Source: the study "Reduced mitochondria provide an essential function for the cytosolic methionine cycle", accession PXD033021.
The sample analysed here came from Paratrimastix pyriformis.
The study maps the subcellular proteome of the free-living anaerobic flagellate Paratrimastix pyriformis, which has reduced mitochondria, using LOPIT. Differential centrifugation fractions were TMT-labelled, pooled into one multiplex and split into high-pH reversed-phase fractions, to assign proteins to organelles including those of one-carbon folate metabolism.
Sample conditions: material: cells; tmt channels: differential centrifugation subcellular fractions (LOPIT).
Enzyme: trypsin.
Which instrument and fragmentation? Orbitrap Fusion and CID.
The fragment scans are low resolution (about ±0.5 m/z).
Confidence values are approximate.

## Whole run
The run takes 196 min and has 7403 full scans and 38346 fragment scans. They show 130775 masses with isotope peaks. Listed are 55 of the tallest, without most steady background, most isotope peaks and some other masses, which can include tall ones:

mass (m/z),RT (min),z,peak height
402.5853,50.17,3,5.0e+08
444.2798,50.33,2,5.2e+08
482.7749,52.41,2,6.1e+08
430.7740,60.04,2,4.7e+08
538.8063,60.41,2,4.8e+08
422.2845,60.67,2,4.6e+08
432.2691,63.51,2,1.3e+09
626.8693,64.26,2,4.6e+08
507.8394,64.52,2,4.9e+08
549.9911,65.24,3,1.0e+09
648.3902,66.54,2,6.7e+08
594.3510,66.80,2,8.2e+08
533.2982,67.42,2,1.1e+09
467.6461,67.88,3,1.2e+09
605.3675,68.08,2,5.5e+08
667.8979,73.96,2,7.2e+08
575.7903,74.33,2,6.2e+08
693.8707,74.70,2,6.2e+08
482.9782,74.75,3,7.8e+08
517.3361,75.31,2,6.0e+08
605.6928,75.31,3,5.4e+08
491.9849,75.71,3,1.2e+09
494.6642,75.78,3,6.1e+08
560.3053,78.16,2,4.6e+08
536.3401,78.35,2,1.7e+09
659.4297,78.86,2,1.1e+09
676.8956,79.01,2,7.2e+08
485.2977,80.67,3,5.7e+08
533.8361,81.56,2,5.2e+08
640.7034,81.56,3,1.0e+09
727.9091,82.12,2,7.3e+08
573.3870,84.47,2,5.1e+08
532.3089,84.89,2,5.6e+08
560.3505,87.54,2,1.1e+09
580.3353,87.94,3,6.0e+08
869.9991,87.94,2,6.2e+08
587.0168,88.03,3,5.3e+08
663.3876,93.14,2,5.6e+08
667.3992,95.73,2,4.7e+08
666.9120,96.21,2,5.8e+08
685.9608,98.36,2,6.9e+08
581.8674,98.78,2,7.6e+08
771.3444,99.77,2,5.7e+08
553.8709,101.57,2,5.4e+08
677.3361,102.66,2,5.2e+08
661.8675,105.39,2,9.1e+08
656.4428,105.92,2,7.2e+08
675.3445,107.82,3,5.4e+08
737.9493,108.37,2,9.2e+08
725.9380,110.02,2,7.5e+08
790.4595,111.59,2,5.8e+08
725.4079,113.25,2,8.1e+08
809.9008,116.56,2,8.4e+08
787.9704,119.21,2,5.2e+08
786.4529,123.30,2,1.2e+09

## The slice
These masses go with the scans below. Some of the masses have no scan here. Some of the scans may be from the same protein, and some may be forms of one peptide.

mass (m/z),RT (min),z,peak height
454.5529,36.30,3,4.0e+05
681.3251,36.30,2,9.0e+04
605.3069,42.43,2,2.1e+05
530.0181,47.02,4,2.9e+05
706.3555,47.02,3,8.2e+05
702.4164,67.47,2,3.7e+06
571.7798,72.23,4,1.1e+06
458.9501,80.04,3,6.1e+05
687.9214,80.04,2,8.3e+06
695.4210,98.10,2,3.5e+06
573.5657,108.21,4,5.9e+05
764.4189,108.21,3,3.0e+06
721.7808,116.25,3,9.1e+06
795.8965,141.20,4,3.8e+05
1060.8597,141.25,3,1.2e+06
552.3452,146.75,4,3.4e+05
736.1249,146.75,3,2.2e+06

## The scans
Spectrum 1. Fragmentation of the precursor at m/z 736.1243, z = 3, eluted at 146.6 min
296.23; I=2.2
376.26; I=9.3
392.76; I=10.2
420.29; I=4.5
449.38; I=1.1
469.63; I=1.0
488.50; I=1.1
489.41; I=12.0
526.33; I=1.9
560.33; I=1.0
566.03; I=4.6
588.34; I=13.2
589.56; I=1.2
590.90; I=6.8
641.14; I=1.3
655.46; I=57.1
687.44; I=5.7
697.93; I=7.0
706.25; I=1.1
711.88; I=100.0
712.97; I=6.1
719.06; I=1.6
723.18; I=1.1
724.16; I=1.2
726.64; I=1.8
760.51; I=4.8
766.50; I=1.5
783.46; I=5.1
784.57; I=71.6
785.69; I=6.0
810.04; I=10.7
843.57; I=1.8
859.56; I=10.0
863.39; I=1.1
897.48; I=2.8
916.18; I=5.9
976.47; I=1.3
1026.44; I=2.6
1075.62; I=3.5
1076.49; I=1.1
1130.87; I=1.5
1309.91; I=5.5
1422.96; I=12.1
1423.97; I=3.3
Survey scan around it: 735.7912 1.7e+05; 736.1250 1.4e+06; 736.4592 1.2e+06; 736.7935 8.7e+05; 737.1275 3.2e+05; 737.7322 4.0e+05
Hits:
- [+229.1629]-LRPQDVLEEIPVVLK[+229.1629] - 0.99
From: Eukaryotic translation initiation factor 3 subunit H (PAPYR_3760, A0ABQ8ULH4)
Labelled peaks:
376.26,y1
392.76,y5(2+)
420.29,b5(2+)
489.41,y2
588.34,y3
590.90,b8(2+)
655.46,b9(2+)
687.44,y4
711.88,b10(2+)
760.51,b11(2+)
784.57,y5
785.69,y5+i
810.04,b12(2+)
859.56,b13(2+)
897.48,y6
916.18,b14(2+)
1026.44,y7
1309.91,b9
1422.96,b10
1423.97,b10+i

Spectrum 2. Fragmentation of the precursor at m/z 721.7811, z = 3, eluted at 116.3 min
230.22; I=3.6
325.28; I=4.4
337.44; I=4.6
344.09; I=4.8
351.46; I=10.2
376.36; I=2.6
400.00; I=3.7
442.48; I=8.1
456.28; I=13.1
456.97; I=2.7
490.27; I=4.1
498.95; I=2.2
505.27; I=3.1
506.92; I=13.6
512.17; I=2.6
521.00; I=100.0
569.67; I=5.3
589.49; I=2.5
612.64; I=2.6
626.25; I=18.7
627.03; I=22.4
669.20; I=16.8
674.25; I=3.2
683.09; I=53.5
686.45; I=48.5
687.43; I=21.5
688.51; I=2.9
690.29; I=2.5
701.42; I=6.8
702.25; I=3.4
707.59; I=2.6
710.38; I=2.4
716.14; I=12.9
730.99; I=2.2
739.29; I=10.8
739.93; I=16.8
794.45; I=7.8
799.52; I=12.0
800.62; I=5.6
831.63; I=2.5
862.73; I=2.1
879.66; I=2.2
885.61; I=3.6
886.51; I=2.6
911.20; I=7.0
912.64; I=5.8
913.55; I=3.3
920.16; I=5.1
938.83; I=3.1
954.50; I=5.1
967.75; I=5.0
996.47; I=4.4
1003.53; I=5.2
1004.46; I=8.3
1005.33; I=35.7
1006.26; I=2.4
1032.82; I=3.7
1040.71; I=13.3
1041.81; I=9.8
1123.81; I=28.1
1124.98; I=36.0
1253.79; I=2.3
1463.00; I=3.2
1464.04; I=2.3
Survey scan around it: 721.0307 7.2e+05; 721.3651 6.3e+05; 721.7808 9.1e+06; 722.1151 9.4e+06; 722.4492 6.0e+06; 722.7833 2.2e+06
Hits:
- [+229.1629]-NK[+229.1629]PLEPNLLPSLTLR - 0.99
From: Eukaryotic translation initiation factor 3 subunit H (PAPYR_3760, A0ABQ8ULH4)
Labelled peaks:
351.46,b2(2+)
456.97,y8(2+)
521.00,b5(2+)
589.49,y5
627.03,y11(2+)
683.09,b8(2+)
686.45,y6
687.43,y6+i
701.42,b2
702.25,b2+i
716.14,p-H2O(3+)
739.93,b9(2+)
799.52,y7
800.62,y7+i
831.63,b11(2+)
912.64,y8
913.55,y8+i
938.83,b13(2+)
1040.71,b5
1041.81,b5+i
1123.81,y10
1463.00,y13
1464.04,y13+i

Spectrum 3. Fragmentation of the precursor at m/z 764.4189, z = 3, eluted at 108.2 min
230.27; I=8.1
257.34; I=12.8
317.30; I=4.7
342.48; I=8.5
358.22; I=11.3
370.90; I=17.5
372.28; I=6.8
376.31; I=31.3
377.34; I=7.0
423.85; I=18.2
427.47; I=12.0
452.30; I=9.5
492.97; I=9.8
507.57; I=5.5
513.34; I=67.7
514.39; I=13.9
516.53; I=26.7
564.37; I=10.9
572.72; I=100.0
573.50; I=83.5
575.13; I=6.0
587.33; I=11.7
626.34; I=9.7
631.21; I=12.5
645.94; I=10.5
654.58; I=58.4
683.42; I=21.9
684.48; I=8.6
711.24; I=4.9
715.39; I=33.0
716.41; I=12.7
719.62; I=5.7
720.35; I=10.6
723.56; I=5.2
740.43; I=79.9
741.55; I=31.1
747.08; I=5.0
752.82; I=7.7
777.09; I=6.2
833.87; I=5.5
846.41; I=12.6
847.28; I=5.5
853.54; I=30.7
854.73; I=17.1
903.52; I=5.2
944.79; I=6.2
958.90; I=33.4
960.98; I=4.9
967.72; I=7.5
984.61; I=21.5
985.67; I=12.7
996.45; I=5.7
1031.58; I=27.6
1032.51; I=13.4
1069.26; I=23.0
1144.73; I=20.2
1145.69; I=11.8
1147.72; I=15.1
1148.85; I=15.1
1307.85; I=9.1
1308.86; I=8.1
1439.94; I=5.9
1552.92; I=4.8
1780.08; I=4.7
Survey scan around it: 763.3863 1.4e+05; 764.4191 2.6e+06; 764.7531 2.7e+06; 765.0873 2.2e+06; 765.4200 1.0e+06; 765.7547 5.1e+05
Hits:
- [+229.1629]-AASQQMGQLYMLGGLHK[+229.1629] - 0.99
From: Eukaryotic translation initiation factor 3 subunit H (PAPYR_3760, A0ABQ8ULH4)
Labelled peaks:
230.27,b3(2+)
257.34,y2(2+)
342.48,y4(2+)
358.22,y1-H2O or b5(2+)
370.90,y5(2+)
372.28,b2
376.31,y1
377.34,y1+i
423.85,b6(2+)
427.47,y6(2+)
452.30,b7(2+)
492.97,y7(2+)
513.34,y2
514.39,y2+i
516.53,b8(2+)
572.72,b9(2+)
587.33,b4
626.34,y3
631.21,y9(2+)
654.58,b10(2+)
683.42,y4
684.48,y4+i
715.39,b5
716.41,b5+i
720.35,b11(2+)
740.43,y5
741.55,y5+i
846.41,b6
847.28,b6+i
853.54,y6
854.73,y6+i
903.52,b7
958.90,b16(2+)
960.98,y15(2+)
967.72,y7-NH3
984.61,y7
985.67,y7+i
996.45,y16(2+)
1031.58,b8
1032.51,b8+i
1144.73,b9
1145.69,b9+i
1147.72,y8

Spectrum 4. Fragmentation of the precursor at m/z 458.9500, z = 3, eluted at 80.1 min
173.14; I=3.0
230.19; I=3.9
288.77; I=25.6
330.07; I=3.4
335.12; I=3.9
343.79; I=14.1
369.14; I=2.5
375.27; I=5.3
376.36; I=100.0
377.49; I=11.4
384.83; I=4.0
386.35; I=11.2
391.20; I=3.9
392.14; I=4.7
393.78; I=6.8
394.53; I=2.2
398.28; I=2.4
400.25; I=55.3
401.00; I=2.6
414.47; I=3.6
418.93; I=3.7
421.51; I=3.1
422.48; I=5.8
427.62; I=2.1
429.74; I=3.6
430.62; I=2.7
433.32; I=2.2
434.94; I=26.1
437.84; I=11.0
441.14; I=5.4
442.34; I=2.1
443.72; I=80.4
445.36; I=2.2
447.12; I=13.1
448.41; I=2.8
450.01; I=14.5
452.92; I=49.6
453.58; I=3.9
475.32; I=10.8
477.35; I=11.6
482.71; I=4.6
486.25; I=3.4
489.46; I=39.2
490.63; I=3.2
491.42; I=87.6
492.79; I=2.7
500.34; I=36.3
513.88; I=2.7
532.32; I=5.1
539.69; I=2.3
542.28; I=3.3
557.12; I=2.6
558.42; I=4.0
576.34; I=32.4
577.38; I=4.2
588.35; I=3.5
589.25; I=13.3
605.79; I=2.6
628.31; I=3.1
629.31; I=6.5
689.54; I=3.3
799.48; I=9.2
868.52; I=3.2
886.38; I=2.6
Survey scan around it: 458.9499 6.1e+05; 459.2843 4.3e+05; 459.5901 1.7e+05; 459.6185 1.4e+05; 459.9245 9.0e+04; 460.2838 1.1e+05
Hits:
- [+229.1629]-SSQGPLSLK[+229.1629] - 0.99
From: Eukaryotic translation initiation factor 3 subunit H (PAPYR_3760, A0ABQ8ULH4)
Labelled peaks:
288.77,y3(2+)
343.79,b5(2+)
376.36,y1
377.49,y1+i
386.35,b2-H2O
393.78,y5(2+)
400.25,b6(2+)
422.48,y6(2+)
434.94,b7-H2O(2+)
443.72,b7(2+)
452.92,p-H2O(3+)
477.35,y7-H2O(2+)
489.46,y2
490.63,y2+i
491.42,b8-H2O(2+)
500.34,b8(2+)
532.32,b3
558.42,y3-H2O
576.34,y3
577.38,y3+i
589.25,b4
689.54,y4
799.48,b6
886.38,b7

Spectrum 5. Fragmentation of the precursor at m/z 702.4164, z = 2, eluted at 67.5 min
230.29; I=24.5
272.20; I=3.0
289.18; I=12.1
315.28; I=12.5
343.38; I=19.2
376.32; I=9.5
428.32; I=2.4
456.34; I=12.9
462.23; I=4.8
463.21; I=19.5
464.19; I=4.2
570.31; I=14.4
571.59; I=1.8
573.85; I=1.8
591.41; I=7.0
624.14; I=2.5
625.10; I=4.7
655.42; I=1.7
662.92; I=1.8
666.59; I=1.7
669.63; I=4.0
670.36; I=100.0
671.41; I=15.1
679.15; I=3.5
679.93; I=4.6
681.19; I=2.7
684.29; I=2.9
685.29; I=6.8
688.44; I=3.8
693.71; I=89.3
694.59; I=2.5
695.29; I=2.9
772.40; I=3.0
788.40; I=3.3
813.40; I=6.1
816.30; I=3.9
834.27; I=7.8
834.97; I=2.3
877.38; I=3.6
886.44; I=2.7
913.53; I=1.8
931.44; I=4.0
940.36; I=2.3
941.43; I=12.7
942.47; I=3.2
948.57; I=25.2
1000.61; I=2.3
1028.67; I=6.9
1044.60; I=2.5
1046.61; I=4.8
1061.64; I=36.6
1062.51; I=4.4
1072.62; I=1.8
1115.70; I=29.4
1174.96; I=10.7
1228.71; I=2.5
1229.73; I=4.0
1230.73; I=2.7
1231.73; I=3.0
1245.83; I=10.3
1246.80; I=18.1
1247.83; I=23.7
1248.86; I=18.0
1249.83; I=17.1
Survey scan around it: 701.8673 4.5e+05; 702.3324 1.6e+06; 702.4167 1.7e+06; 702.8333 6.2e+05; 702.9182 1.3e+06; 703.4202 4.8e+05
Hits:
- [+229.1629]-ILNENQSK[+229.1629] - 0.99
From: RBR-type E3 ubiquitin transferase (PAPYR_625, A0ABQ8V0M3)
Labelled peaks:
315.28,a1
343.38,b1
376.32,y1
428.32,a2
456.34,b2
463.21,y2
464.19,y2+i
570.31,b3
591.41,y3
688.44,y4-NH3
693.71,p-H2O(2+)
813.40,b5
931.44,y6-NH3
941.43,b6
942.47,b6+i
948.57,y6
1000.61,a7
1028.67,b7
1044.60,y7-NH3
1061.64,y7
1062.51,y7+i

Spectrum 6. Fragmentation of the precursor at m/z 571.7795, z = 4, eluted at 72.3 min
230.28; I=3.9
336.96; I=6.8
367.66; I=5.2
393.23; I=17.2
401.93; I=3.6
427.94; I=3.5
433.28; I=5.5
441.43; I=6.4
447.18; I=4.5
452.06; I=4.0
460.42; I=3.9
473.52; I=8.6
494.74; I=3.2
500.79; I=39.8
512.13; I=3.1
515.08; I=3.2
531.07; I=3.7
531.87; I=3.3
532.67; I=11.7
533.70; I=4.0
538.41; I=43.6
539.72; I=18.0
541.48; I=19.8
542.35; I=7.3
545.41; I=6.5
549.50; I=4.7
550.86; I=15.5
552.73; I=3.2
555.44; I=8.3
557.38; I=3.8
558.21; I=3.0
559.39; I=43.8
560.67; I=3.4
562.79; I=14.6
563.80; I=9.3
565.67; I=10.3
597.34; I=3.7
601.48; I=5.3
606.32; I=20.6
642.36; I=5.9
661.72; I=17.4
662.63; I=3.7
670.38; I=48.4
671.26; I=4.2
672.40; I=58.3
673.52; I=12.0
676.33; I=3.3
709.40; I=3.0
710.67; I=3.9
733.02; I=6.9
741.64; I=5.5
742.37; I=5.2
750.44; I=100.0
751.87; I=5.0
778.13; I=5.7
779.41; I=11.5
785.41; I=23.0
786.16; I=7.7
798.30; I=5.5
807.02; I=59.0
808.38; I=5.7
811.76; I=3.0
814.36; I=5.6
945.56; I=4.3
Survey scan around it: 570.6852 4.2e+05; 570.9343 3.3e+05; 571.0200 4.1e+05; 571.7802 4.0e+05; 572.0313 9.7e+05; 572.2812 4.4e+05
Hits:
- [+229.1629]-ETVILC[+57.0215]QEFDEHNHQR - 0.95
From: ubiquitinyl hydrolase 1 (PAPYR_8909, A0ABQ8UF92)
Labelled peaks:
393.23,b5(2+)
473.52,b6(2+)
500.79,y11(3+)
538.41,y12(3+)
541.48,b3-H2O or y8(2+)
559.39,b3
606.32,y9(2+)
670.38,y10(2+)
672.40,b4
673.52,b4+i
750.44,y11(2+)
785.41,b5
807.02,y12(2+)
945.56,b6

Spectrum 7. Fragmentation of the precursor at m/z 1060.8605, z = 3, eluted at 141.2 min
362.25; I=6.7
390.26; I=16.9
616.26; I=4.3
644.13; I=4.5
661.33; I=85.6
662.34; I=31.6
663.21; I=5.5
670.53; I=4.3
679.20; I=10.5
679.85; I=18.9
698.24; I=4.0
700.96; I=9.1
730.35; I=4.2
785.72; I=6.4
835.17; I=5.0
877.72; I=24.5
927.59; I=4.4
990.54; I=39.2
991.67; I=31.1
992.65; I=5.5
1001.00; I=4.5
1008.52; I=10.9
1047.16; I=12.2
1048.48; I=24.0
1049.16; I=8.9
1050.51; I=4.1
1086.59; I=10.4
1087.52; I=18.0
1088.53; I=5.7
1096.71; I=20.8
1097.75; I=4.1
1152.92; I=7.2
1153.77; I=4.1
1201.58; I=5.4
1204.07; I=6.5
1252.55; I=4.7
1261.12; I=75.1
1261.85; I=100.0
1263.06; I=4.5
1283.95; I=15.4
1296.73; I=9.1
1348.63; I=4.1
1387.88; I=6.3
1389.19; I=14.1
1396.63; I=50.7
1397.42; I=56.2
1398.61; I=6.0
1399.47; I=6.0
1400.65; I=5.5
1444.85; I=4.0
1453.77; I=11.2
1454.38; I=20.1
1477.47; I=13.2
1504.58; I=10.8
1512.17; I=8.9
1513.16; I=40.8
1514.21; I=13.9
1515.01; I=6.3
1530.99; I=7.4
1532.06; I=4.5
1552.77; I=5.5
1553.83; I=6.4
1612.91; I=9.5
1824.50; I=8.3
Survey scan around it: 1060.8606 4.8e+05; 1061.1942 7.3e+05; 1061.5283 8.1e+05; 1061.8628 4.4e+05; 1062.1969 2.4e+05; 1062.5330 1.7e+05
Hits:
- [+229.1629]-C[+57.0215]PENFIPLQAIVPDRDYFDAGQETR - 0.99
From: 4Fe-4S dicluster domain-containing protein (PAPYR_4505, A0ABQ8UKW8)
Labelled peaks:
362.25,a1
390.26,b1
616.26,b3
661.33,y6
662.34,y6+i
730.35,b4
785.72,y13(2+)
835.17,y14(2+)
990.54,b6 or b15(2+)
1048.48,b16(2+)
1086.59,y9
1087.52,b7
1088.53,b7+i
1152.92,y20(2+)
1201.58,y10
1261.12,b19(2+)
1396.63,y24(2+)
1552.77,y13-NH3
1553.83,y13-NH3+i

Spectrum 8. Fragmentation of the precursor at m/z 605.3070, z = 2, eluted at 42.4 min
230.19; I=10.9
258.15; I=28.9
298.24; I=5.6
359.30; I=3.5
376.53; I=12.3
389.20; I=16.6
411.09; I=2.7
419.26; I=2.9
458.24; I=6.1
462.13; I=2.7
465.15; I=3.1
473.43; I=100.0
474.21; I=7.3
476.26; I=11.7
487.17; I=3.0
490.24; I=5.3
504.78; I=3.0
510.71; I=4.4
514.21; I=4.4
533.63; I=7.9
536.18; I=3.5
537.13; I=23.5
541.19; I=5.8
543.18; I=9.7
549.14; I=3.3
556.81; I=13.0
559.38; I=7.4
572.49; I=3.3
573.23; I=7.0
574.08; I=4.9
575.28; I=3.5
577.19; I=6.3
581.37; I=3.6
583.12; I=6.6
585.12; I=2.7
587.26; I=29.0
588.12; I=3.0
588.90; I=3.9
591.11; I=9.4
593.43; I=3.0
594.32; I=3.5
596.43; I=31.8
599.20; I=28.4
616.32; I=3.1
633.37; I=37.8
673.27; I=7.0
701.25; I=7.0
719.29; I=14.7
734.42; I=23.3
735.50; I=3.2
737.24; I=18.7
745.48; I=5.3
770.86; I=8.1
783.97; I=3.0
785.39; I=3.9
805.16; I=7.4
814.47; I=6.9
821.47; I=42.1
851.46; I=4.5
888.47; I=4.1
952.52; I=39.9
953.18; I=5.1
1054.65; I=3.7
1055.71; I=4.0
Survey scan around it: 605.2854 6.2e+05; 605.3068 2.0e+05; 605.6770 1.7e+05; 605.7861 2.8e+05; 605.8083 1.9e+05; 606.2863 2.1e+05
Hits:
- [+229.1629]-EQGETNFR - 0.85
- other - 0.15
From: Eukaryotic translation initiation factor 3 subunit H (PAPYR_3760, A0ABQ8ULH4)
Labelled peaks:
359.30,b1
419.26,y3-NH3
487.17,b2
537.13,y4
596.43,p-H2O(2+)
673.27,b4
851.46,y7
888.47,b6

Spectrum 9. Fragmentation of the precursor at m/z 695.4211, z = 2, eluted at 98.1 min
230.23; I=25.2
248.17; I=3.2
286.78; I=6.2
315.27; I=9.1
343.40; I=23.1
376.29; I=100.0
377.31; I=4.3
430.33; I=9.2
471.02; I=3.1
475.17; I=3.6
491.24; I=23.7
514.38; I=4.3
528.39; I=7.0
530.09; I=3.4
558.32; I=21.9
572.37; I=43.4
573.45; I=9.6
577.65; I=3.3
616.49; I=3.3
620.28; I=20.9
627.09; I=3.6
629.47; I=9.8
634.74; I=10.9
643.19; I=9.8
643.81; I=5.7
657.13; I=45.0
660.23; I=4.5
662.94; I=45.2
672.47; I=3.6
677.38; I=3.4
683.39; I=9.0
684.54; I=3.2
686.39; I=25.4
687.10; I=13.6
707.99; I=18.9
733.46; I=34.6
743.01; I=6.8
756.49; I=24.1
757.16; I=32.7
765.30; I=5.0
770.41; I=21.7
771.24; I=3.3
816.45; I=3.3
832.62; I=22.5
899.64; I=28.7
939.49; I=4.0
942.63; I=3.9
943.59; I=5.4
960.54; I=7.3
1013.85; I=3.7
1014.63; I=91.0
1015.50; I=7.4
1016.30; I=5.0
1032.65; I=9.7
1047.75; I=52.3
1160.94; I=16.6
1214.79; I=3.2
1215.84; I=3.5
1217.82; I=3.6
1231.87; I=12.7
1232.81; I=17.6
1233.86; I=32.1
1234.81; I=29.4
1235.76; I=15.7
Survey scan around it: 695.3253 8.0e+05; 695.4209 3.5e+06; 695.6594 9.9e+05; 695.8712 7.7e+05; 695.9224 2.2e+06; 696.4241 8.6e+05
Hits:
- [+229.1629]-LSQVLEDK[+229.1629] - 0.99
From: RBR-type E3 ubiquitin transferase (PAPYR_625, A0ABQ8V0M3)
Labelled peaks:
315.27,a1
343.40,b1
376.29,y1
377.31,y1+i
430.33,b2
491.24,y2
558.32,b3
620.28,y3
629.47,a4
686.39,p-H2O(2+)
733.46,y4
770.41,b5
771.24,b5+i
832.62,y5
899.64,b6
942.63,y6-H2O
943.59,y6-NH3
960.54,y6
1014.63,b7
1015.50,b7+i
1047.75,y7

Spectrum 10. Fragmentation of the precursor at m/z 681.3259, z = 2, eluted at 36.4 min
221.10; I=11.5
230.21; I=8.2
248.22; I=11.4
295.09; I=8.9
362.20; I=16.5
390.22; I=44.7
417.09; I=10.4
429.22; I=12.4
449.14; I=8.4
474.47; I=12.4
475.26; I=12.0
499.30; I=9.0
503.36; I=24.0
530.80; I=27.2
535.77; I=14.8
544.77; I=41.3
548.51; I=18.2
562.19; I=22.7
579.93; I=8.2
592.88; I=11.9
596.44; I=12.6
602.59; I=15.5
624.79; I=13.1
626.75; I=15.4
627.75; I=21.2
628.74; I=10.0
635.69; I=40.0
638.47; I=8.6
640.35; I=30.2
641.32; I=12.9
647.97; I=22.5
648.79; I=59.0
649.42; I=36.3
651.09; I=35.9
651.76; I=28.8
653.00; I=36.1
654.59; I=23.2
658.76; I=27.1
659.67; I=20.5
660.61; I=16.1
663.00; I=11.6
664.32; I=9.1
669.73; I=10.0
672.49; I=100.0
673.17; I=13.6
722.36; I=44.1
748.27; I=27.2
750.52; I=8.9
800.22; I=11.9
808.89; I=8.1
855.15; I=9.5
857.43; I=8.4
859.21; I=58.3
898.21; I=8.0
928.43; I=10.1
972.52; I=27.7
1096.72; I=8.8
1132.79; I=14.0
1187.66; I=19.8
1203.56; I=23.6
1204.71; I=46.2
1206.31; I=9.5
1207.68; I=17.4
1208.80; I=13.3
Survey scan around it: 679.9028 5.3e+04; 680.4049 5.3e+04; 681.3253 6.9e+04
Hits:
- [+229.1629]-C[+57.0215]IHC[+57.0215]GAC[+57.0215]VR - 0.99
From: 4Fe-4S dicluster domain-containing protein (PAPYR_4505, A0ABQ8UKW8)
Labelled peaks:
362.20,a1
390.22,b1
503.36,b2
544.77,b7(2+)
562.19,y5
640.35,b3
641.32,b3+i
672.49,p-H2O(2+)
722.36,y6
857.43,b5
859.21,y7
928.43,b6
972.52,y8
1187.66,b8

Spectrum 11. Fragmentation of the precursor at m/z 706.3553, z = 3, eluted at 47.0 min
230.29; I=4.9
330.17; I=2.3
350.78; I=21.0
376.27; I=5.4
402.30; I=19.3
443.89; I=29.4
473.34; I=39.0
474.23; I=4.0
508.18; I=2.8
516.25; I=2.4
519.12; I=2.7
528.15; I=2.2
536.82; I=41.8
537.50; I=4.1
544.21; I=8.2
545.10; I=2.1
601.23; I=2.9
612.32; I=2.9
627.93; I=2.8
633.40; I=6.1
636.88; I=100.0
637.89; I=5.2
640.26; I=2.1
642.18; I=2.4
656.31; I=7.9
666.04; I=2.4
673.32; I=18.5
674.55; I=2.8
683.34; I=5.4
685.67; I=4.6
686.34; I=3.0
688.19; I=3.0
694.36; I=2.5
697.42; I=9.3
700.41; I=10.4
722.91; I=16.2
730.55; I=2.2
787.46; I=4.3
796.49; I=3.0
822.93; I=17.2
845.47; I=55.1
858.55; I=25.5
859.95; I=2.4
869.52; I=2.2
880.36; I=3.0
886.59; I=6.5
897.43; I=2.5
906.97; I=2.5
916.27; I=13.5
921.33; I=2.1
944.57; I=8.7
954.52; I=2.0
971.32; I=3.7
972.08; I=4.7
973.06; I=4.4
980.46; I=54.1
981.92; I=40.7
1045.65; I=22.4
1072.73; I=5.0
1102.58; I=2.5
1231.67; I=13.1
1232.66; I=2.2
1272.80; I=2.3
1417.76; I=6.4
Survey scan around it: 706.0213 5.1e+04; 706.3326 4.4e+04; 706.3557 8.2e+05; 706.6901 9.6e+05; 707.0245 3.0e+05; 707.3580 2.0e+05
Hits:
- [+229.1629]-GDAAEGDAEGEGEARPK[+229.1629] - 0.99
From: TFIIS N-terminal domain-containing protein (PAPYR_9620, A0ABQ8U820)
Labelled peaks:
350.78,y4(2+)
376.27,y1
402.30,b2
443.89,y6(2+)
473.34,y2 or b3
536.82,y8(2+)
544.21,b4
545.10,b4+i
636.88,y10(2+)
673.32,b5
694.36,y11(2+)
722.91,y12(2+)
730.55,b6
787.46,y13(2+)
822.93,b15(2+) or y14(2+)
845.47,b7
858.55,y15(2+)
869.52,y6-NH3
886.59,y6
916.27,y16(2+)
1045.65,b9
1072.73,y8
1102.58,b10
1231.67,b11
1232.66,b11+i
1272.80,y10
1417.76,b13

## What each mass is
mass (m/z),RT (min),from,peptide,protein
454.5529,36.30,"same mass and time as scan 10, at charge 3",[+229.1629]-C[+57.0215]IHC[+57.0215]GAC[+57.0215]VR,4Fe-4S dicluster domain-containing protein (A0ABQ8UKW8)
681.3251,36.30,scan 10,[+229.1629]-C[+57.0215]IHC[+57.0215]GAC[+57.0215]VR,4Fe-4S dicluster domain-containing protein (A0ABQ8UKW8)
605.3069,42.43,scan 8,[+229.1629]-EQGETNFR,Eukaryotic translation initiation factor 3 subunit H (A0ABQ8ULH4)
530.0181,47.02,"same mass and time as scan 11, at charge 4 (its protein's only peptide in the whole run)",[+229.1629]-GDAAEGDAEGEGEARPK[+229.1629],TFIIS N-terminal domain-containing protein (A0ABQ8U820) (rests on one peptide)
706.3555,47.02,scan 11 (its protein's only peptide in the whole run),[+229.1629]-GDAAEGDAEGEGEARPK[+229.1629],TFIIS N-terminal domain-containing protein (A0ABQ8U820) (rests on one peptide)
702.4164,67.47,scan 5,[+229.1629]-ILNENQSK[+229.1629],RBR-type E3 ubiquitin transferase (A0ABQ8V0M3)
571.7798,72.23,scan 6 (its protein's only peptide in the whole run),[+229.1629]-ETVILC[+57.0215]QEFDEHNHQR,ubiquitinyl hydrolase 1 (A0ABQ8UF92) (rests on one peptide)
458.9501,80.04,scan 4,[+229.1629]-SSQGPLSLK[+229.1629],Eukaryotic translation initiation factor 3 subunit H (A0ABQ8ULH4)
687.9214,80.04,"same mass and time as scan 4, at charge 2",[+229.1629]-SSQGPLSLK[+229.1629],Eukaryotic translation initiation factor 3 subunit H (A0ABQ8ULH4)
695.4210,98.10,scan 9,[+229.1629]-LSQVLEDK[+229.1629],RBR-type E3 ubiquitin transferase (A0ABQ8V0M3)
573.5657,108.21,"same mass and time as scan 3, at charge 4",[+229.1629]-AASQQMGQLYMLGGLHK[+229.1629],Eukaryotic translation initiation factor 3 subunit H (A0ABQ8ULH4)
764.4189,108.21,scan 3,[+229.1629]-AASQQMGQLYMLGGLHK[+229.1629],Eukaryotic translation initiation factor 3 subunit H (A0ABQ8ULH4)
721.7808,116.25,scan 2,[+229.1629]-NK[+229.1629]PLEPNLLPSLTLR,Eukaryotic translation initiation factor 3 subunit H (A0ABQ8ULH4)
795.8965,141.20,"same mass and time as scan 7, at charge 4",[+229.1629]-C[+57.0215]PENFIPLQAIVPDRDYFDAGQETR,4Fe-4S dicluster domain-containing protein (A0ABQ8UKW8)
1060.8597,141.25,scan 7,[+229.1629]-C[+57.0215]PENFIPLQAIVPDRDYFDAGQETR,4Fe-4S dicluster domain-containing protein (A0ABQ8UKW8)
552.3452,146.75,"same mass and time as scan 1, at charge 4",[+229.1629]-LRPQDVLEEIPVVLK[+229.1629],Eukaryotic translation initiation factor 3 subunit H (A0ABQ8ULH4)
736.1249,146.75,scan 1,[+229.1629]-LRPQDVLEEIPVVLK[+229.1629],Eukaryotic translation initiation factor 3 subunit H (A0ABQ8ULH4)

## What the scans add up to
- Scans 1, 2, 3, 4 and 8: 5 peptides of Eukaryotic translation initiation factor 3 subunit H (PAPYR_3760, A0ABQ8ULH4). These scans cover residues 145-153, 183-197, 279-286, 295-309 and 322-338 of its 396 residues.
- Scans 5 and 9: 2 peptides of RBR-type E3 ubiquitin transferase (PAPYR_625, A0ABQ8V0M3). These scans cover residues 214-221 and 490-497 of its 589 residues.
- Scans 7 and 10: 2 peptides of 4Fe-4S dicluster domain-containing protein (PAPYR_4505, A0ABQ8UKW8). These scans cover residues 147-171 and 227-235 of its 342 residues.